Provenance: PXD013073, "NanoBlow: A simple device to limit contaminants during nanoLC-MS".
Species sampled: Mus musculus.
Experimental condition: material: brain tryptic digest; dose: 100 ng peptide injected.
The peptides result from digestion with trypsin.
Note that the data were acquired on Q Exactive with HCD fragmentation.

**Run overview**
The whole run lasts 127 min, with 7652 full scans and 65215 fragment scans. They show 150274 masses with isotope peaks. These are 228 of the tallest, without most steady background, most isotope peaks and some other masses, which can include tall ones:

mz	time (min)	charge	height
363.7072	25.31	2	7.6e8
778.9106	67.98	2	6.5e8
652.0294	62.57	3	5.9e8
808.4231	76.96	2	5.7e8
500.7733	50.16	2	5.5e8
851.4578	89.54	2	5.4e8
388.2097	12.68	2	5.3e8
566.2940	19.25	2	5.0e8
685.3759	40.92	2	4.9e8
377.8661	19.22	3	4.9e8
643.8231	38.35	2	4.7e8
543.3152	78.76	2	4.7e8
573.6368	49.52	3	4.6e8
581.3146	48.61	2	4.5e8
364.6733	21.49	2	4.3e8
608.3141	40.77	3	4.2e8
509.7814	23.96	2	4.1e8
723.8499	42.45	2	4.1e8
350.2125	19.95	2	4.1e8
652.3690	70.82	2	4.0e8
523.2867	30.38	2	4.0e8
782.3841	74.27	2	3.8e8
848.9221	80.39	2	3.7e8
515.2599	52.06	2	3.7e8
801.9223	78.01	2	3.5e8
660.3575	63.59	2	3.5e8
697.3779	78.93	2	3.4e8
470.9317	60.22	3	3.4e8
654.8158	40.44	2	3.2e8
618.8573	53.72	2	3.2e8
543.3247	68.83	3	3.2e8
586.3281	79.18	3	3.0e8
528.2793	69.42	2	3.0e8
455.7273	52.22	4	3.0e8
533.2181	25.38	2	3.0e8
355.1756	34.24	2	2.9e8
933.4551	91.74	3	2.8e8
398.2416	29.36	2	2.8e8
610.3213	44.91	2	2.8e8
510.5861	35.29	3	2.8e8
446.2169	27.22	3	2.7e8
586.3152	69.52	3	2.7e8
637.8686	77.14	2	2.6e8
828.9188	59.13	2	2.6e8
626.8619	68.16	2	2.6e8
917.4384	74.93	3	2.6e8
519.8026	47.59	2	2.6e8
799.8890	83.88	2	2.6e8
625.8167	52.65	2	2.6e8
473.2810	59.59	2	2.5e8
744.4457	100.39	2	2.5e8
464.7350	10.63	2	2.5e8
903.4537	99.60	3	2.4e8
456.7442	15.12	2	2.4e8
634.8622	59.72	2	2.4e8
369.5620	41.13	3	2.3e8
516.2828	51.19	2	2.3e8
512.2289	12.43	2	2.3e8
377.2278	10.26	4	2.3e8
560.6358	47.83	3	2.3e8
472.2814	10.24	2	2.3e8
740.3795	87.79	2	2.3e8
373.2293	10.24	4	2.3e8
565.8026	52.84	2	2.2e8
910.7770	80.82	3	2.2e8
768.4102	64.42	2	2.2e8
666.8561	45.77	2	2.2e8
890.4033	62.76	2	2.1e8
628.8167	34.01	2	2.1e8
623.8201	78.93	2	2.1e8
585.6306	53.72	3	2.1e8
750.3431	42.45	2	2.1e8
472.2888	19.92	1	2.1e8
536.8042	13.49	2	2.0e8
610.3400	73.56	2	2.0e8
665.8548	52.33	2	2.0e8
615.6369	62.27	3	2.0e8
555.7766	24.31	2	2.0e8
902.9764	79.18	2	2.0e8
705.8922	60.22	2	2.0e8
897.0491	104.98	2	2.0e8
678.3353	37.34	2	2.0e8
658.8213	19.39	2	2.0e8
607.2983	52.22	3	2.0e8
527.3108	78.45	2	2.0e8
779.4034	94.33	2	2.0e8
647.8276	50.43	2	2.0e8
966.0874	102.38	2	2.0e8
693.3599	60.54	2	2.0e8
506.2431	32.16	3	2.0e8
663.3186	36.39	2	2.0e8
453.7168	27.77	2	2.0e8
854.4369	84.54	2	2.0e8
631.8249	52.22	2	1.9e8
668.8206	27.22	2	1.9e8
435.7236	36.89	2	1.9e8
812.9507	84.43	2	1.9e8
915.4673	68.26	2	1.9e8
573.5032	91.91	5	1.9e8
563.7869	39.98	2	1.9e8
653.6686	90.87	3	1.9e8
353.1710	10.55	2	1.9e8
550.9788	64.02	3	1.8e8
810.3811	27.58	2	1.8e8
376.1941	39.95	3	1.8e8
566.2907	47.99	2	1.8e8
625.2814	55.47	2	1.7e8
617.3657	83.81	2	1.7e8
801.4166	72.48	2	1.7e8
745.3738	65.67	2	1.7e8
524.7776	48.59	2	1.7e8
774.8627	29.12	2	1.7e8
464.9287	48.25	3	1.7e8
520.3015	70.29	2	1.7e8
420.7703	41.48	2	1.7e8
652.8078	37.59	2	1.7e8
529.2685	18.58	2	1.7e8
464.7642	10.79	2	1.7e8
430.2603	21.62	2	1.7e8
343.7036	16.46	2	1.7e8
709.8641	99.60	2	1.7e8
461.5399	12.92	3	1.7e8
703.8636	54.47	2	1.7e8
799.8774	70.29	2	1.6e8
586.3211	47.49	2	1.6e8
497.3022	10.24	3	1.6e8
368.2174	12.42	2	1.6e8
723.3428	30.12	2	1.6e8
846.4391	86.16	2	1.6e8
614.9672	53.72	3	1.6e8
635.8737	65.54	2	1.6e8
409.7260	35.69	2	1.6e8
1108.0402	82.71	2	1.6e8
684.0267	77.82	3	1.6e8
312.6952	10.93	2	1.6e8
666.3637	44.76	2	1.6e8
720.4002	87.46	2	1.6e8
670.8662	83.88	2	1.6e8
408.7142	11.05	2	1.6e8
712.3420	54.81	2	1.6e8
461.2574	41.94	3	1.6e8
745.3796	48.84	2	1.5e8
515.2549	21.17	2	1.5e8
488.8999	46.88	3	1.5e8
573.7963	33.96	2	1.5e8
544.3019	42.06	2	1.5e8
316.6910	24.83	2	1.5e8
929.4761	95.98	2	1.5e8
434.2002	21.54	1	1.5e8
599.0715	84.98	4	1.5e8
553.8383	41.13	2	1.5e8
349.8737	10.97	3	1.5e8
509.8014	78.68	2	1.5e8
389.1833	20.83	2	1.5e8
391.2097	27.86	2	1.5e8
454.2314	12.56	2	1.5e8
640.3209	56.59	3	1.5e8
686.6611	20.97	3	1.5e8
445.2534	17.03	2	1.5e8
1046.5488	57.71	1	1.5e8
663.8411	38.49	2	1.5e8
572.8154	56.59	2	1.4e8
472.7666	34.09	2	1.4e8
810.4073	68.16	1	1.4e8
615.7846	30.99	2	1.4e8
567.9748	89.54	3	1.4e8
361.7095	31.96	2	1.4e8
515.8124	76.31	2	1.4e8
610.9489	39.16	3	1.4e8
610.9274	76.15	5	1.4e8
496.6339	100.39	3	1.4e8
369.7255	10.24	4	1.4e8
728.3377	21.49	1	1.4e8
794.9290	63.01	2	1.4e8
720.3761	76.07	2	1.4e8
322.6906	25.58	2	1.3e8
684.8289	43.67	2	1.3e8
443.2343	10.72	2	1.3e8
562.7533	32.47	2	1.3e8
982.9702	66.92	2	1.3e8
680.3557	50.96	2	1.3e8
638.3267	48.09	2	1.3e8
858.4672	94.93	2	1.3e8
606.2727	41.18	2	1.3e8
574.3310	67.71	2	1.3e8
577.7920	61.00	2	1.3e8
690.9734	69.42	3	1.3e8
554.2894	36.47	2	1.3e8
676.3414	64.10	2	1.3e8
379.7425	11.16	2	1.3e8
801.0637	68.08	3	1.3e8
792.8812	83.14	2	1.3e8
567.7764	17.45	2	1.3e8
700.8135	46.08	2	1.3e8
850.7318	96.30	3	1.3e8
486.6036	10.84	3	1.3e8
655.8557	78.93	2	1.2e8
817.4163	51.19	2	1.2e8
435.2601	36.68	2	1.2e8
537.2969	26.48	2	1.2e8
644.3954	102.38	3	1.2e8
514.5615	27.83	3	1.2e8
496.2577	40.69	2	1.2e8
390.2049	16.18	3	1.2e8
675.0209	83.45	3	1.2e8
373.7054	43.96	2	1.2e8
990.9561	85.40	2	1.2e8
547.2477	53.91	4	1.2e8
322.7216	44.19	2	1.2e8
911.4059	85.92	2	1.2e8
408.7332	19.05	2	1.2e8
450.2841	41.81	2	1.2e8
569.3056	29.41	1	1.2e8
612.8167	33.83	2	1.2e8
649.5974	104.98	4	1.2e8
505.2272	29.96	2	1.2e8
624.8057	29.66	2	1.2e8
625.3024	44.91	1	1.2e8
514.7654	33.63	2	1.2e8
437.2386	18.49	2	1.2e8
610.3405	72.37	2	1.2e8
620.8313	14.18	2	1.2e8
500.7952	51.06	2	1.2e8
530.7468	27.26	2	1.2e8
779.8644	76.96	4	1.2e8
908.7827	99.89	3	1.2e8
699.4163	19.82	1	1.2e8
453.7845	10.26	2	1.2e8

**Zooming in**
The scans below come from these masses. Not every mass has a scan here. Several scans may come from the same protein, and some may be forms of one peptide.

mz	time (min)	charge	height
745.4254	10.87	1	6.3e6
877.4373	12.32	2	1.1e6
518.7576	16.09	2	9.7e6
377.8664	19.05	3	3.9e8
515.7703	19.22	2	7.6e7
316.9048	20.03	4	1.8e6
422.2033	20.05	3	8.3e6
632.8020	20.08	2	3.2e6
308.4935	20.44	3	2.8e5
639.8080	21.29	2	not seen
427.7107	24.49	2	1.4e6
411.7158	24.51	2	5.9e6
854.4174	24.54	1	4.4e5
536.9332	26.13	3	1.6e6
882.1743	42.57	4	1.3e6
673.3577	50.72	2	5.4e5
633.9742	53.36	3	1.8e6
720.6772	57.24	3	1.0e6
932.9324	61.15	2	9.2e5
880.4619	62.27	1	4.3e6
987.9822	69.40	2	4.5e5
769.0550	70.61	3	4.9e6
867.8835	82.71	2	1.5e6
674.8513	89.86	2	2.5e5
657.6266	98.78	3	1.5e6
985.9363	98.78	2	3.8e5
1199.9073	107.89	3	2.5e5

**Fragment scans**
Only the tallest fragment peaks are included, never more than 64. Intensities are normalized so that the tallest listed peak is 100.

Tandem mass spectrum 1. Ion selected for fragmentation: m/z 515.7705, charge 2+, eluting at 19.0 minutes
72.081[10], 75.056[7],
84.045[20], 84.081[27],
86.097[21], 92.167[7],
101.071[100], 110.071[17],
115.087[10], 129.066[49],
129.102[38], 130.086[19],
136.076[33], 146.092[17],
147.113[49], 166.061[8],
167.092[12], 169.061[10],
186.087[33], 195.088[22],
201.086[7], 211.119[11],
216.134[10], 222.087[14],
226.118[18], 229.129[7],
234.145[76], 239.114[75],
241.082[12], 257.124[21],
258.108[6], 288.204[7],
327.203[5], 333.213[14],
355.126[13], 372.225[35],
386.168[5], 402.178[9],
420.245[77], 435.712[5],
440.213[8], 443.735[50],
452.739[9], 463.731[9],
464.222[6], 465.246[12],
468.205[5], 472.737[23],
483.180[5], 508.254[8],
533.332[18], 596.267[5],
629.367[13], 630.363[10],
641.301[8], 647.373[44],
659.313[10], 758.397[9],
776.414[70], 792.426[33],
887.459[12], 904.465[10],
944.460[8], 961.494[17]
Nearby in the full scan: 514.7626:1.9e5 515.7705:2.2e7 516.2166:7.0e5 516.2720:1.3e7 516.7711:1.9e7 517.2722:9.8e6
Peptide: THYGSLPQK
Confidence in the match: 0.99
From: Isoform 4 of Myelin basic protein (Mbp, P04370-4) (or a close relative)
Interpreted peaks: immonium Q (101.071), b2 (239.114), y1 (147.113), y1-H2O (129.102), y3 (372.225), y7 (792.426), immonium Y (136.076), immonium K-NH3 (84.081), immonium L/I (86.097), immonium Q-NH3 (84.045), y1-NH3 (130.086), immonium H (110.071), y6 (629.367), y8^2 (465.246), a2 (211.119), b6 (659.313), b3 (402.178), b6-H2O (641.301)

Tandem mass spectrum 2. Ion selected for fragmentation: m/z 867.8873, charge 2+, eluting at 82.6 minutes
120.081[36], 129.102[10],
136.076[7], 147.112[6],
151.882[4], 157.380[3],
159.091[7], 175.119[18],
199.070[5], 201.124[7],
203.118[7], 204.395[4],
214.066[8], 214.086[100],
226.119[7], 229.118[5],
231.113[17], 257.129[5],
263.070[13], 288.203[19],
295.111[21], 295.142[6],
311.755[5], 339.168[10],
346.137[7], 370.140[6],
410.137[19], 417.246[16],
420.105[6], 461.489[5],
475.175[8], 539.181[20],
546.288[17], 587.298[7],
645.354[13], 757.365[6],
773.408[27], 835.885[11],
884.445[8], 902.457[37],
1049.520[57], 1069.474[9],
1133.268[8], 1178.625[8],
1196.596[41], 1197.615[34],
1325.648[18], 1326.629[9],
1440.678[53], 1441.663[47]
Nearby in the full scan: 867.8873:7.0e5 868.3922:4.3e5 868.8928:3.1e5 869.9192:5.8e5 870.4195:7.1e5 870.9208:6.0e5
Peptide: FM(+15.99)DEFFEQVEEIR
Confidence in the match: 0.99
From: Syntaxin-1B (Stx1b, P61264) (or a close relative)
Interpreted peaks: y8 (1049.520), y11 (1440.678), y9 (1196.596), y7 (902.457), immonium F (120.081), y6 (773.408), b2 (295.111), b4 (539.181), y2 (288.203), b3 (410.137), y1 (175.119), y10 (1325.648), y4 (546.288), b2-CH4SO (231.113), y3 (417.246), y5 (645.354), int M(+15.99)D (263.070), precursor-CH4SO^2 (835.885), y7-H2O (884.445), b3-CH4SO (346.137), int VE-CO (201.124), int FF (295.142), int VE (229.118)

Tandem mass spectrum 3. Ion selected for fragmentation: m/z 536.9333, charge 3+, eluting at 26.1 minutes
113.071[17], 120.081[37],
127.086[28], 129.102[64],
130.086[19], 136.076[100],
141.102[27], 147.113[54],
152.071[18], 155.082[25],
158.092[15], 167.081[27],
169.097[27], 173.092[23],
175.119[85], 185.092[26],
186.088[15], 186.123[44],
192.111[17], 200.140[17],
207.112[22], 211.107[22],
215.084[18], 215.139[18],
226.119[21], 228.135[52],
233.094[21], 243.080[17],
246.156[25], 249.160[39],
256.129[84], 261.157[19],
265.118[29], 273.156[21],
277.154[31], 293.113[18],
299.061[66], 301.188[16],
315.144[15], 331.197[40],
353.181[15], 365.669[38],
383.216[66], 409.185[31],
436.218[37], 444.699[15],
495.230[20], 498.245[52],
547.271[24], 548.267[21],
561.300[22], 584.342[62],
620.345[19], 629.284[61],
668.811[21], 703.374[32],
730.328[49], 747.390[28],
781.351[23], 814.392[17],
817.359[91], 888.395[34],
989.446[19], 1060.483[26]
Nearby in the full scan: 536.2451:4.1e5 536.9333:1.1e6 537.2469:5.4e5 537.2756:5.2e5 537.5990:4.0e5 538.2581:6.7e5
Peptide: (+57.02)-SKYLATASTMDHAR
Confidence in the match: 0.70
Not ruled out: another sequence or form, 0.30
From: Isoform 4 of Myelin basic protein (Mbp, P04370-4) (or a close relative), if the peptide is right
Interpreted peaks: immonium Y (136.076), y7 (817.359), y1 (175.119), b2-NH3 (256.129), y3 (383.216), y5 (629.284), y4 (498.245), y6 (730.328), int YL-CO (249.160), y6^2 (365.669), b3 (436.218), y8 (888.395), b6-H2O (703.374), int YL (277.154), y7^2 (409.185), y10 (1060.483), y2 (246.156), int AT-H2O (155.082), b10-H2O^2 (547.271), int AT (173.092), y12^2 (668.811), int TM (233.094), b2 (273.156), y9^2 (495.230), y9 (989.446), b5 (620.345), int TM-H2O (215.084), y3^2 (192.111), y1-NH3 (158.092), y5^2 (315.144), y8^2 (444.699)

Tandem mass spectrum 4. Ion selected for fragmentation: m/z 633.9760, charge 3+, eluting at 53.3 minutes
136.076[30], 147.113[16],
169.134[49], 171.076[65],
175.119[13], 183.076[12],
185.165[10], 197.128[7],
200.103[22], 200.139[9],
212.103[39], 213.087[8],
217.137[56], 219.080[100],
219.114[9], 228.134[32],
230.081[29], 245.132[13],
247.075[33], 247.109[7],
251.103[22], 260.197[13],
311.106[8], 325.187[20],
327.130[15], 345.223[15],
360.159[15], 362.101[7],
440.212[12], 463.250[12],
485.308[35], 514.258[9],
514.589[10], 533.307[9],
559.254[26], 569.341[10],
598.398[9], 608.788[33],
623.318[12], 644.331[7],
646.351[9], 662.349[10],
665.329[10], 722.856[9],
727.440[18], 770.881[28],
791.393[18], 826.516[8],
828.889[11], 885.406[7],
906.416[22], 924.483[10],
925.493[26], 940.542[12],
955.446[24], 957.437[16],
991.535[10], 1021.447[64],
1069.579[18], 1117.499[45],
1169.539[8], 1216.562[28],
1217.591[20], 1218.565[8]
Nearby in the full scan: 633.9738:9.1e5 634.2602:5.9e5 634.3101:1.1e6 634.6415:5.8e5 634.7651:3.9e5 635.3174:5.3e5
Peptide: IMDPNIVGNEH(+57.02)YDVAR
Confidence in the match: 0.70
Not ruled out: another sequence or form, 0.30
From: ATP synthase F(1) complex catalytic subunit beta, mitochondrial (Atp5f1b, P56480), if the peptide is right
Interpreted peaks: a2 (217.137), y9 (1117.499), y10^2 (608.788), immonium Y (136.076), y13^2 (770.881), y10 (1216.562), y9^2 (559.254), int PNI (325.187), y3 (345.223), b3 (360.159), int DPN (327.130), y1 (175.119), b2 (245.132), int DPNI (440.212), y5 (623.318), y11^2 (665.329), y13^3+i (514.589), y13^3 (514.258), y15-NH3^2 (885.406)

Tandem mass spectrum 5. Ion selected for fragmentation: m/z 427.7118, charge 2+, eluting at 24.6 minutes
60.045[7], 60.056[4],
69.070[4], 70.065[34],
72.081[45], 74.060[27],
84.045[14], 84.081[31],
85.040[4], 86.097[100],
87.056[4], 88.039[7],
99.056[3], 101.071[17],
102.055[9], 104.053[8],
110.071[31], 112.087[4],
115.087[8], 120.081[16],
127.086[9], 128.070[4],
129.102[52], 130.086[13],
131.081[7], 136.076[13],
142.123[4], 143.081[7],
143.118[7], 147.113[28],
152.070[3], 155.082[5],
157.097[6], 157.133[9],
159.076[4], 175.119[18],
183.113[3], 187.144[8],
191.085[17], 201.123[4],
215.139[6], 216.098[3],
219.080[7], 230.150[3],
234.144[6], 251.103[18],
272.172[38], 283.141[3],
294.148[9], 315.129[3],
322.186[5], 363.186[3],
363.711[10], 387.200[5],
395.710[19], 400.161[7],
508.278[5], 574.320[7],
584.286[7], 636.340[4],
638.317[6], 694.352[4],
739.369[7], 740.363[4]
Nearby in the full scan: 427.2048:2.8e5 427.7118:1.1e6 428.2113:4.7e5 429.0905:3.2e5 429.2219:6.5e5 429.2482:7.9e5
Peptide: M(+15.99)AQTIM(+15.99)K
Confidence in the match: 0.99
From: V-type proton ATPase subunit D (Atp6v1d, P57746)
Interpreted peaks: immonium L/I (86.097), y1-H2O (129.102), immonium K-NH3 (84.081), y1 (147.113), immonium T (74.060), precursor-CH4SO^2 (395.710), a2 (191.085), immonium Q (101.071), immonium Q-NH3 (84.045), y1-NH3 (130.086), y2 (294.148), immonium M (104.053), b2 (219.080), y4 (508.278), b2-CH4SO (155.082), y5 (636.340), b3-CH4SO (283.141), y2-CH4SO (230.150)

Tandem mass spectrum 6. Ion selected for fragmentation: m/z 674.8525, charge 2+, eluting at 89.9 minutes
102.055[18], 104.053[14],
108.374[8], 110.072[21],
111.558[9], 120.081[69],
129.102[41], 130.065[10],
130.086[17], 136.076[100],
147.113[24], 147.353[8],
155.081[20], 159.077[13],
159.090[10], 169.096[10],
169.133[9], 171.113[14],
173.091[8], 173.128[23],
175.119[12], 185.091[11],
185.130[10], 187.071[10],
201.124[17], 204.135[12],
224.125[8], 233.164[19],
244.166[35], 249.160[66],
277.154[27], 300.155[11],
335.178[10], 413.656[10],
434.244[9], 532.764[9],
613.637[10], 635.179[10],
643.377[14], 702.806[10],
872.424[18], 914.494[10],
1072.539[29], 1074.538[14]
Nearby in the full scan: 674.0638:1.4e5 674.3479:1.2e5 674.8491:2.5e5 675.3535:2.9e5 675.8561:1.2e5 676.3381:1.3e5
Peptide: IYSLFNLYMGK
Confidence in the match: 0.75
Not ruled out: another sequence or form, 0.25
From: Ras GTPase-activating protein 3 (Rasa3, Q60790), if the peptide is right
Interpreted peaks: immonium Y (136.076), immonium F (120.081), a2 (249.160), y1-H2O (129.102), y9 (1072.539), b2 (277.154), y1 (147.113), int SL-CO (173.128), y7 (872.424), y1-NH3 (130.086), int SL (201.124), immonium M (104.053), y2 (204.135), y3 (335.178)

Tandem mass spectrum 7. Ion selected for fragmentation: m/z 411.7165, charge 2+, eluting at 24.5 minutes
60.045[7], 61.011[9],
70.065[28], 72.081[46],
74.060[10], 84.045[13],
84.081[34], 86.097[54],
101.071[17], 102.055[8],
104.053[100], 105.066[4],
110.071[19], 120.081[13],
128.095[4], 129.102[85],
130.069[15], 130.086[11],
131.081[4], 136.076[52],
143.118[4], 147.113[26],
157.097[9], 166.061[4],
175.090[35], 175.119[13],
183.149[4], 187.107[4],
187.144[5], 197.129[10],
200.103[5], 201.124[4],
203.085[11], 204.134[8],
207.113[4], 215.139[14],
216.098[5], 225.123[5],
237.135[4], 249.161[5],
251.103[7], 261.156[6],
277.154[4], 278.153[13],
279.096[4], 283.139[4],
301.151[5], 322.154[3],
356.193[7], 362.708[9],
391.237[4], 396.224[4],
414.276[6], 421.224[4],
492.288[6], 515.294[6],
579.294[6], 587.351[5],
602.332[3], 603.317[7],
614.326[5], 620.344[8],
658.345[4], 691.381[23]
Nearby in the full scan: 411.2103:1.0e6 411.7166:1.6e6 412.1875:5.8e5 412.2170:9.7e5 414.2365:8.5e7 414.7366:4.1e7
Peptide: MAQTIMK
Confidence in the match: 0.99
From: V-type proton ATPase subunit D (Atp6v1d, P57746)
Interpreted peaks: immonium M (104.053), y1-H2O (129.102), immonium L/I (86.097), a2 (175.090), immonium K-NH3 (84.081), y1 (147.113), y6 (691.381), immonium Q (101.071), y2 (278.153), immonium Q-NH3 (84.045), b2 (203.085), y1-NH3 (130.086), immonium T (74.060), y5 (620.344), y5-NH3 (603.317), y4 (492.288), int AQT (301.151), int AQT-H2O (283.139), y3 (391.237), y5-H2O (602.332)

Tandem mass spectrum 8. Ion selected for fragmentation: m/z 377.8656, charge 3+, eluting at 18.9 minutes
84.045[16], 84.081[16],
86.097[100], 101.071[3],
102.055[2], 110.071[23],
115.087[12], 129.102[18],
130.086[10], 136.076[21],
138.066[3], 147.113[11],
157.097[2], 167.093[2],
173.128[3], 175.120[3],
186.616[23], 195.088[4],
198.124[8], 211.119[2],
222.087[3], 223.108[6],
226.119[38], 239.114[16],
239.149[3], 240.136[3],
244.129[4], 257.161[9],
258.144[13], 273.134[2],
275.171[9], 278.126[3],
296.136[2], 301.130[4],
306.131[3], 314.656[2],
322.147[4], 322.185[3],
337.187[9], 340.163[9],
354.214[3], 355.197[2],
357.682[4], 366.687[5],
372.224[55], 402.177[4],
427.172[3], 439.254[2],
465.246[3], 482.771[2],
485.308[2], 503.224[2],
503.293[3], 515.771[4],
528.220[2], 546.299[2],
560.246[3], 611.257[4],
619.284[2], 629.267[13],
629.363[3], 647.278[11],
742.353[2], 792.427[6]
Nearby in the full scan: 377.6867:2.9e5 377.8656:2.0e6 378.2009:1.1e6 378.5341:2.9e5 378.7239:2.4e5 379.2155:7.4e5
Against scan 1, this peptide measures about 101.05 Da heavier. Recurring here: that scan's y1, y3, y6, y7 and y8^2. Moved by the same mass: scan 1's b2 to 340.163 (b3 here), b3 to 503.224 (b4 here).
Peptide: TTHYGSLPQK
Confidence in the match: 0.99
From: Isoform 4 of Myelin basic protein (Mbp, P04370-4) (or a close relative)
Interpreted peaks: immonium L/I (86.097), y3 (372.224), int PQ (226.119), y3^2 (186.616), immonium H (110.071), immonium Y (136.076), y1-H2O (129.102), immonium K-NH3 (84.081), immonium Q-NH3 (84.045), int TH (239.114), y2-NH3 (258.144), b6-H2O (629.267), y1 (147.113), b6 (647.278), y1-NH3 (130.086), y2 (275.171), y2-H2O (257.161), b3 (340.163), int PQ-CO (198.124), y7 (792.427), int HY (301.130), int THY (402.177), y9^2 (515.771), immonium Q (101.071), b5 (560.246), y8^2 (465.246), y6 (629.363), y3-H2O (354.214), a6 (619.284), b7-H2O (742.353), int TH-CO (211.119), y3-NH3 (355.197), int HY-CO (273.134), b4 (503.224), y4 (485.308)

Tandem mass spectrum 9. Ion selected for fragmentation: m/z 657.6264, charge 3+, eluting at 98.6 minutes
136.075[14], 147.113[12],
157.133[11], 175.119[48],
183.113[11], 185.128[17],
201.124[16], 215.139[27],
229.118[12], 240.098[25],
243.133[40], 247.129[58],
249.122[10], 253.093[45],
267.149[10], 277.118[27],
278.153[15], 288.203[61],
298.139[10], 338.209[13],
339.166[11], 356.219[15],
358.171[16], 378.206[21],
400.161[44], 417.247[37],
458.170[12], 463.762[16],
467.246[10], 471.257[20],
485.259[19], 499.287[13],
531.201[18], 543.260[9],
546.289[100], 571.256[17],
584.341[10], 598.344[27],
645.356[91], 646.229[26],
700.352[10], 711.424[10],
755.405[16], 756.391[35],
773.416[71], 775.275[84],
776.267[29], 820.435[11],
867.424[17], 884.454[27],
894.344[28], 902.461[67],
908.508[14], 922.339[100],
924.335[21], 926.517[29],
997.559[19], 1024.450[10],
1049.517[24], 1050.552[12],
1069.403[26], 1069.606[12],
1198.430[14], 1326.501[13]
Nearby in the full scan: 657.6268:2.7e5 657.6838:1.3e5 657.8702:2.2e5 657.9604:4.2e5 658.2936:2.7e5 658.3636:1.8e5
Against scan 2, the neutral mass is about 236.10 Da heavier. Shared peaks include scan 2's y1, y2, y3, y4, y5, y6, y7 and y8. Moved by the same mass: scan 2's b2 to 531.201 (b4 here), b3 to 646.229 (b5 here), b4 to 775.275 (b6 here).
Peptide: DHFMDEFFEQVEEIR
Confidence in the match: 0.99
From: Syntaxin-1B (Stx1b, P61264)
Interpreted peaks: y4 (546.289), b7 (922.339), y5 (645.356), b6 (775.275), y6 (773.416), y7 (902.461), y2 (288.203), y1 (175.119), b2 (253.093), b3 (400.161), int EI (243.133), y3 (417.247), y6-NH3 (756.391), a7 (894.344), int EI-CO (215.139), int EF (277.118), y7-H2O (884.454), b5 (646.229), b8 (1069.403), y8 (1049.517), y6-H2O^2 (378.206), b4 (531.201), y6-H2O (755.405), int VE-CO (201.124), b10 (1326.501), int VE (229.118), int EF-CO (249.122)

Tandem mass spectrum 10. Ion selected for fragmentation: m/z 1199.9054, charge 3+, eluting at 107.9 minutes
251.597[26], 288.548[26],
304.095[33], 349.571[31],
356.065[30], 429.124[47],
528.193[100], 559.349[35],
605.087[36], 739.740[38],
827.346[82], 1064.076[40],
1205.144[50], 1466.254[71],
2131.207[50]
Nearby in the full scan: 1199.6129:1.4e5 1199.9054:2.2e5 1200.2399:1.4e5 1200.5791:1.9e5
Peptide: DGMFSESSFNSPQGVAIADN(+0.98)VIYVADTENHLIR
Confidence in the match: 0.20
Not ruled out: DGMFSESSFNSPQGVAIADNVIYVADTEN(+0.98)HLIR, 0.15; DGMFSESSFNSPQ(+0.98)GVAIADNVIYVADTENHLIR, 0.05; DGMFSESSFNSPQGVAIADNVIYVADTENHLIR isolated at M+1, 0.05; another sequence or form, 0.55
From: NHL repeat-containing protein 2 (Nhlrc2, Q8BZW8), if the peptide is right
Interpreted peaks for the leading candidate: y27^2 (1466.254), y22^2 (1205.144), y19^2 (1064.076), b3 (304.095)

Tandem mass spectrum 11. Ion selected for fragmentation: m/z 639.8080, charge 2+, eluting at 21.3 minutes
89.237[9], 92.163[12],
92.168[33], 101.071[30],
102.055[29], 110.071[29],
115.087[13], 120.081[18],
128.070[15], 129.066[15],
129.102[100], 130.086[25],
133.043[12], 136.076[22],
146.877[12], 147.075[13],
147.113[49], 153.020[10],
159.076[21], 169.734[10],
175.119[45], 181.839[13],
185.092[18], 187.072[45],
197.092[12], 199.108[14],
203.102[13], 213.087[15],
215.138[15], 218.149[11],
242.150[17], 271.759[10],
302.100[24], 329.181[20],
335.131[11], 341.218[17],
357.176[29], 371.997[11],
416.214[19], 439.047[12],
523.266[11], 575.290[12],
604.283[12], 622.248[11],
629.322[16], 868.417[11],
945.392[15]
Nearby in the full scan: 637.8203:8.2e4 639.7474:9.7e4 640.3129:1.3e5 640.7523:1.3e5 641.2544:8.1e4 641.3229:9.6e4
Peptide: unknown

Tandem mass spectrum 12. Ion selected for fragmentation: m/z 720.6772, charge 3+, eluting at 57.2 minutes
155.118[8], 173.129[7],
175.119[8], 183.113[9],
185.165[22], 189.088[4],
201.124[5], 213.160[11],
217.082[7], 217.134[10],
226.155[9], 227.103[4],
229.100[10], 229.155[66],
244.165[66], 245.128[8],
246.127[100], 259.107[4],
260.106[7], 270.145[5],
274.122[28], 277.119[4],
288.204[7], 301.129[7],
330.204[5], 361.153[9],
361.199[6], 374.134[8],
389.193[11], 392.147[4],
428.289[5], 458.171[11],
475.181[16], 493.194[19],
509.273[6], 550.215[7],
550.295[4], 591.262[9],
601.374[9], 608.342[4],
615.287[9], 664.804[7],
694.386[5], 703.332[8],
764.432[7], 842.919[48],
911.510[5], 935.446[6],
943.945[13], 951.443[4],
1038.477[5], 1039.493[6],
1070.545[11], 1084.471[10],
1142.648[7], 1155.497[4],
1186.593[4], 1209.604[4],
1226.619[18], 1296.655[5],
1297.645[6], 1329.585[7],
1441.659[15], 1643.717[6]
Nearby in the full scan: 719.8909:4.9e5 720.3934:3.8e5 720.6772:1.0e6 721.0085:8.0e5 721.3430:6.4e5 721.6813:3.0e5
Peptide: C(+57.02)LSDPGPHPEPGEGEPFIPK
Confidence in the match: 0.90
From: Sodium/hydrogen exchanger 1 (Slc9a1, Q61165)
Interpreted peaks: a2 (246.127), y2 (244.165), y16^2 (842.919), b2 (274.122), y18^2 (943.945), int PGPH (389.193), b4-H2O (458.171), y10 (1070.545), y2-H2O (226.155), y5 (601.374), int PGPHPE (615.287), b3 (361.153), y18-NH3^2 (935.446), y12 (1296.655)
Further peaks fit a co-eluting peptide: VIGNGSFGVVYQAK, charge 2, m/z 719.89; its peaks: b2 (213.160), y4 (509.273), y5 (608.342), y7 (764.432), y12 (1226.619)

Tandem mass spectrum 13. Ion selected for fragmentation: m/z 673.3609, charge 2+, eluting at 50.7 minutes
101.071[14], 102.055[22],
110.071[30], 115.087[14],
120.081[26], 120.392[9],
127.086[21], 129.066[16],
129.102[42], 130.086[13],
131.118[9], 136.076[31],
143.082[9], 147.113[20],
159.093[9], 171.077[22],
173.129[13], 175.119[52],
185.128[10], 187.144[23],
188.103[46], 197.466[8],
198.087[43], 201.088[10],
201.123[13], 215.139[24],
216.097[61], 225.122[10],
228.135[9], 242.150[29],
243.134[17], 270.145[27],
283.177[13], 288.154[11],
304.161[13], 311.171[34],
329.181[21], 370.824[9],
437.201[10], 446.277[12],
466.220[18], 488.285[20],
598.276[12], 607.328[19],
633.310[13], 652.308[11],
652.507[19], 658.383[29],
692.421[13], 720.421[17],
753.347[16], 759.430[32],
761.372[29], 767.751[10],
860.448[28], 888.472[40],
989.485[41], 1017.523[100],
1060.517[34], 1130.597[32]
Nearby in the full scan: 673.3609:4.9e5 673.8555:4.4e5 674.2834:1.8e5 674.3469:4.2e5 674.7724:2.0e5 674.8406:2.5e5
Peptide: NTIEETGILAER
Confidence in the match: 0.90
From: Laminin subunit gamma-1 (Lamc1, P02468)
Interpreted peaks: y9 (1017.523), b2 (216.097), y1 (175.119), a2 (188.103), b2-H2O (198.087), y8 (888.472), b3-H2O (311.171), y7 (759.430), y10 (1130.597), y6 (658.383), immonium E (102.055), b3 (329.181), y4 (488.285), y11-H2O^2 (607.328), y2 (304.161)

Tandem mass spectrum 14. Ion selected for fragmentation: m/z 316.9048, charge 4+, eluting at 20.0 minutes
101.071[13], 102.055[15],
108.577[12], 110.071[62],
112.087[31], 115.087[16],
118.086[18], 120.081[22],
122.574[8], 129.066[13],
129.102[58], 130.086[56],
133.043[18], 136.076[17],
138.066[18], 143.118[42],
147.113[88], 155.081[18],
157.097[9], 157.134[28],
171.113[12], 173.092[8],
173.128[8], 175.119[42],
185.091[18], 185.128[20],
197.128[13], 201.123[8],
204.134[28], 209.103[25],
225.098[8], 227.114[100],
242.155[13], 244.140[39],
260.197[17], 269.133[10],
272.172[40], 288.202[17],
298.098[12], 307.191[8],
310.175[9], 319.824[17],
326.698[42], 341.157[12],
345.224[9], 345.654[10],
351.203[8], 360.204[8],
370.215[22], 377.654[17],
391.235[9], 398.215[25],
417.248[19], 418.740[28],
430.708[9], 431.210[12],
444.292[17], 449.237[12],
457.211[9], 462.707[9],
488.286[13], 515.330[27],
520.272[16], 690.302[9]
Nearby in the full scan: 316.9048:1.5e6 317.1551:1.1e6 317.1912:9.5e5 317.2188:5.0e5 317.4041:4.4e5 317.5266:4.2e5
Peptide: SRPGLC(+57.02)HM(+15.99)YK
Confidence in the match: 0.99
From: Isoform 4 of Myelin basic protein (Mbp, P04370-4)
Interpreted peaks: b2-NH3 (227.114), y1 (147.113), immonium H (110.071), y1-H2O (129.102), y1-NH3 (130.086), b2 (244.140), immonium R-NH3 (112.087), b4 (398.215), immonium C(cam) (133.043), immonium Y (136.076), y5^2 (377.654), y8^3 (341.157), y5-CH4SO^2 (345.654), y7-CH4SO^2 (430.708), y2 (310.175), y3 (457.211), y5-CH4SO (690.302), y7^2 (462.707), b2^2 (122.574)

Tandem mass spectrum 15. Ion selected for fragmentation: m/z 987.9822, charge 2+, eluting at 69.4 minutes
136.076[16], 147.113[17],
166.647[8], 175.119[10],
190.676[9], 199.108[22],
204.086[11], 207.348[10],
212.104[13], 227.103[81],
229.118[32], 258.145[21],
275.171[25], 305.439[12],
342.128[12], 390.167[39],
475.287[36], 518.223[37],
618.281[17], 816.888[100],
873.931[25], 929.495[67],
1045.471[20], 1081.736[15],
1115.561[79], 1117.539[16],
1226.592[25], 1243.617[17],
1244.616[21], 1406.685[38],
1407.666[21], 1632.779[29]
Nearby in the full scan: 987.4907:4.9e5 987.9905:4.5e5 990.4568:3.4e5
Peptide: IDLPEYQGEPDEISIQK isolated at M+1
Confidence in the match: 0.90
From: Inosine triphosphate pyrophosphatase (Itpa, Q9D892)
Interpreted peaks: y14^2 (816.888), int PE (227.103), y10 (1115.561), y8 (929.495), int PEY (390.167), y12 (1406.685), int PEYQ (518.223), y4 (475.287), b2 (229.118), y14 (1632.779), y2 (275.171), y11-NH3 (1226.592), int PE-CO (199.108), y11+i (1244.616), y2-NH3 (258.145), y11 (1243.617), y1 (147.113), immonium Y (136.076), int EPD (342.128)

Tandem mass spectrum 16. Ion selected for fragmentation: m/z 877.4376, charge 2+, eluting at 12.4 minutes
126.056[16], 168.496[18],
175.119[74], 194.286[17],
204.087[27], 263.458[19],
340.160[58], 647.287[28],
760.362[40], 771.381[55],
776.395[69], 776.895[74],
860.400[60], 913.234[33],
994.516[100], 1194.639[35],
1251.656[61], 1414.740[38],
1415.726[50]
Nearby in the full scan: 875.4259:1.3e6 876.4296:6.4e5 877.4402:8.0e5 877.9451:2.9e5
Relative to scan 8, this peptide measures about 622.29 Da heavier. Shared peaks include that scan's b3 and b6. Moved by the same mass, divided by the ion's charge: that scan's y3 to 994.516 (y8 here), y6 to 1251.656 (y11 here), y7 to 1414.740 (y12 here), y8^2 to 776.395 (y13^2 here).
Peptide: TTHYGSLPQKSQH(+57.02)GR
Confidence in the match: 0.65
Not ruled out: TTHYGSLPQK(+57.02)SQHGR, 0.10; another sequence or form, 0.25
From: Isoform 4 of Myelin basic protein (Mbp, P04370-4) (or a close relative), if the peptide is right
Interpreted peaks for the leading candidate: y8 (994.516), y1 (175.119), y13^2+i (776.895), y13^2 (776.395), y11 (1251.656), b3 (340.160), b7 (760.362), y12 (1414.740), y10 (1194.639), b6 (647.287)

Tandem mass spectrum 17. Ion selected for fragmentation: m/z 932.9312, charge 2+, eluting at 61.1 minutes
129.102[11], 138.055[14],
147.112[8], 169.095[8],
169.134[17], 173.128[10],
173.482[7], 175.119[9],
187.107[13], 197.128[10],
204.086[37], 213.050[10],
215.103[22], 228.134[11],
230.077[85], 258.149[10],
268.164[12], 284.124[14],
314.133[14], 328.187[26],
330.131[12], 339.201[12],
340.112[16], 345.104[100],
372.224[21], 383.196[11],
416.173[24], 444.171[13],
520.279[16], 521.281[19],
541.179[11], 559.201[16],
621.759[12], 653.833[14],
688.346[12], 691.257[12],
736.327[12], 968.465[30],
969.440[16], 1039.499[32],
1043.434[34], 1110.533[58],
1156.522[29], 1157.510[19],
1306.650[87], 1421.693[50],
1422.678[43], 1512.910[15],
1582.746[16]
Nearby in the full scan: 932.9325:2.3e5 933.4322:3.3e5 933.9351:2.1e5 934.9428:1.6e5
Peptide: NDDVDPVAASAEYELEK
Confidence in the match: 0.99
From: Neurabin-1 (Ppp1r9a, H3BJD6)
Interpreted peaks: b3 (345.104), y12 (1306.650), b2 (230.077), y10 (1110.533), y13 (1421.693), y9 (1039.499), y8 (968.465), int DV (215.103), int PV-CO (169.134), b5 (559.201), y12^2 (653.833), int DV-CO (187.107), b4 (444.171), int DDV (330.131), int PVA (268.164), int PVAA (339.201), y1-H2O (129.102), int DPVA (383.196), b2-NH3 (213.050), int PV (197.128), y2-H2O (258.149), y1 (147.112)

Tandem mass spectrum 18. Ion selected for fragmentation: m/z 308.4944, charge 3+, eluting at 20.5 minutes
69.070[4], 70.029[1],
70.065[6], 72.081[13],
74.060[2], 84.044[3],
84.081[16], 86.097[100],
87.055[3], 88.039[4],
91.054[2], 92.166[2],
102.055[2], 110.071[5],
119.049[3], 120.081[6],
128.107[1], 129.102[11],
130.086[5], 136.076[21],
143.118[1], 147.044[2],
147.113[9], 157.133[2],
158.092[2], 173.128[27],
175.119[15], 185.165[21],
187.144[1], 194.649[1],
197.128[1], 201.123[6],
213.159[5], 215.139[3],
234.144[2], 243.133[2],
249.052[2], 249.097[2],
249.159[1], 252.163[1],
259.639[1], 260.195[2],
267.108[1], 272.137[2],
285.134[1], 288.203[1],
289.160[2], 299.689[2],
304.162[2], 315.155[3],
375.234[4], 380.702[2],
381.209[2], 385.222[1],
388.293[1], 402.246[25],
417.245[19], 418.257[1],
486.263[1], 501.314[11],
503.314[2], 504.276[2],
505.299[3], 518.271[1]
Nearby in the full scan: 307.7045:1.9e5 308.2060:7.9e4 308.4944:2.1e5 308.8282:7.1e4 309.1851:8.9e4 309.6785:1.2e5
Peptide: YIEHFSK
Confidence in the match: 0.99
From: [Pyruvate dehydrogenase (acetyl-transferring)] kinase isozyme 2, mitochondrial (Pdk2, Q9JK42)
Interpreted peaks: immonium L/I (86.097), immonium Y (136.076), immonium K-NH3 (84.081), y1-H2O (129.102), y1 (147.113), immonium F (120.081), y1-NH3 (130.086), immonium H (110.071), y5-H2O^2 (315.155), immonium E-H2O (84.044), immonium E (102.055), y2 (234.144), y3 (381.209), y1^2 (74.060), y6^2 (380.702), a2 (249.159), y4^2 (259.639), y4 (518.271)

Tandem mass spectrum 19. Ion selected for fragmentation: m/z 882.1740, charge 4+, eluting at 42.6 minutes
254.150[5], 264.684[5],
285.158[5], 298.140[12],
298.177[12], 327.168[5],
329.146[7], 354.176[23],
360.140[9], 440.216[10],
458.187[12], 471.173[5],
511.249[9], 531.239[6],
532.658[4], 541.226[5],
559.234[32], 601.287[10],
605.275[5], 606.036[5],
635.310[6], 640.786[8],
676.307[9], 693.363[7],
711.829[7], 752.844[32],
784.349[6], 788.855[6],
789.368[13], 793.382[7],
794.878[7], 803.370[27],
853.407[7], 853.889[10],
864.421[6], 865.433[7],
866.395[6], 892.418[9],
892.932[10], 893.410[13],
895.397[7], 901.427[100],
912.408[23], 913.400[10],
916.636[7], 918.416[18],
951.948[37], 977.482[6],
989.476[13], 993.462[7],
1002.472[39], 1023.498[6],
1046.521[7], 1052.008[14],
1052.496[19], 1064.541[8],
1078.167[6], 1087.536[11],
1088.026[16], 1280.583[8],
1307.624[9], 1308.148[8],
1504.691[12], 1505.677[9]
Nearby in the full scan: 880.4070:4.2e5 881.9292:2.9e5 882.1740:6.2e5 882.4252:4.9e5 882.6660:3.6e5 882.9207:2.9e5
Peptide: no reliable match

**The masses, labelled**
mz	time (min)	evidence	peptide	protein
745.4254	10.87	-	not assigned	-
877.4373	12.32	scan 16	TTHYGSLPQKSQH(+57.02)GR (uncertain)	Mbp (or a close relative), if the peptide is right
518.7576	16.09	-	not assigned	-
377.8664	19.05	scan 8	TTHYGSLPQK	Mbp (or a close relative)
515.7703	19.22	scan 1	THYGSLPQK	Mbp (or a close relative)
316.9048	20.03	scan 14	SRPGLC(+57.02)HM(+15.99)YK	Mbp
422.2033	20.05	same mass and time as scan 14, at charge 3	SRPGLC(+57.02)HM(+15.99)YK	Mbp
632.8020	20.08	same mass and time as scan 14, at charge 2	SRPGLC(+57.02)HM(+15.99)YK	Mbp
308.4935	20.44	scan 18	YIEHFSK	Pdk2
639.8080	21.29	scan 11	not assigned	-
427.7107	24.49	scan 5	M(+15.99)AQTIM(+15.99)K	Atp6v1d
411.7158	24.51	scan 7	MAQTIMK	Atp6v1d
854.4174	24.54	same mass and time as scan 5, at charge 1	M(+15.99)AQTIM(+15.99)K	Atp6v1d
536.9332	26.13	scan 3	(+57.02)-SKYLATASTMDHAR (uncertain)	Mbp (or a close relative), if the peptide is right
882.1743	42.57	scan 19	not assigned	-
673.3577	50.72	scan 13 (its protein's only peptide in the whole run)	NTIEETGILAER	Lamc1 (rests on one peptide)
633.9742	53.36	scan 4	IMDPNIVGNEH(+57.02)YDVAR (uncertain)	Atp5f1b, if the peptide is right
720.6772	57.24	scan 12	C(+57.02)LSDPGPHPEPGEGEPFIPK	Slc9a1
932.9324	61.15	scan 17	NDDVDPVAASAEYELEK	Ppp1r9a
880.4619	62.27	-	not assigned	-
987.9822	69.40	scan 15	IDLPEYQGEPDEISIQK isolated at M+1	Itpa
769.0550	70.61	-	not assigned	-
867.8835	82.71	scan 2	FM(+15.99)DEFFEQVEEIR	Stx1b (or a close relative)
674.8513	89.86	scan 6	IYSLFNLYMGK (uncertain)	Rasa3, if the peptide is right
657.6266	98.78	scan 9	DHFMDEFFEQVEEIR	Stx1b
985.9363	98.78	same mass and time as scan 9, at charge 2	DHFMDEFFEQVEEIR	Stx1b
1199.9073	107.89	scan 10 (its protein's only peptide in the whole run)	DGMFSESSFNSPQGVAIADN(+0.98)VIYVADTENHLIR (only a guess)	Nhlrc2, if the peptide is right (rests on one peptide)

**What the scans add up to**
- Scans 1, 8 and 14: 3 peptides of Isoform 4 of Myelin basic protein (Mbp, P04370-4). These scans cover residues 74-83 and 89-98 of its 195 residues. 2 of the peptides could also come from a close relative. Scans 3 and 16 may belong here too.
- Scans 2 and 9: 2 peptides of Syntaxin-1B (Stx1b, P61264). These scans cover residues 26-40 of its 288 residues. 1 of the peptides could also come from a close relative.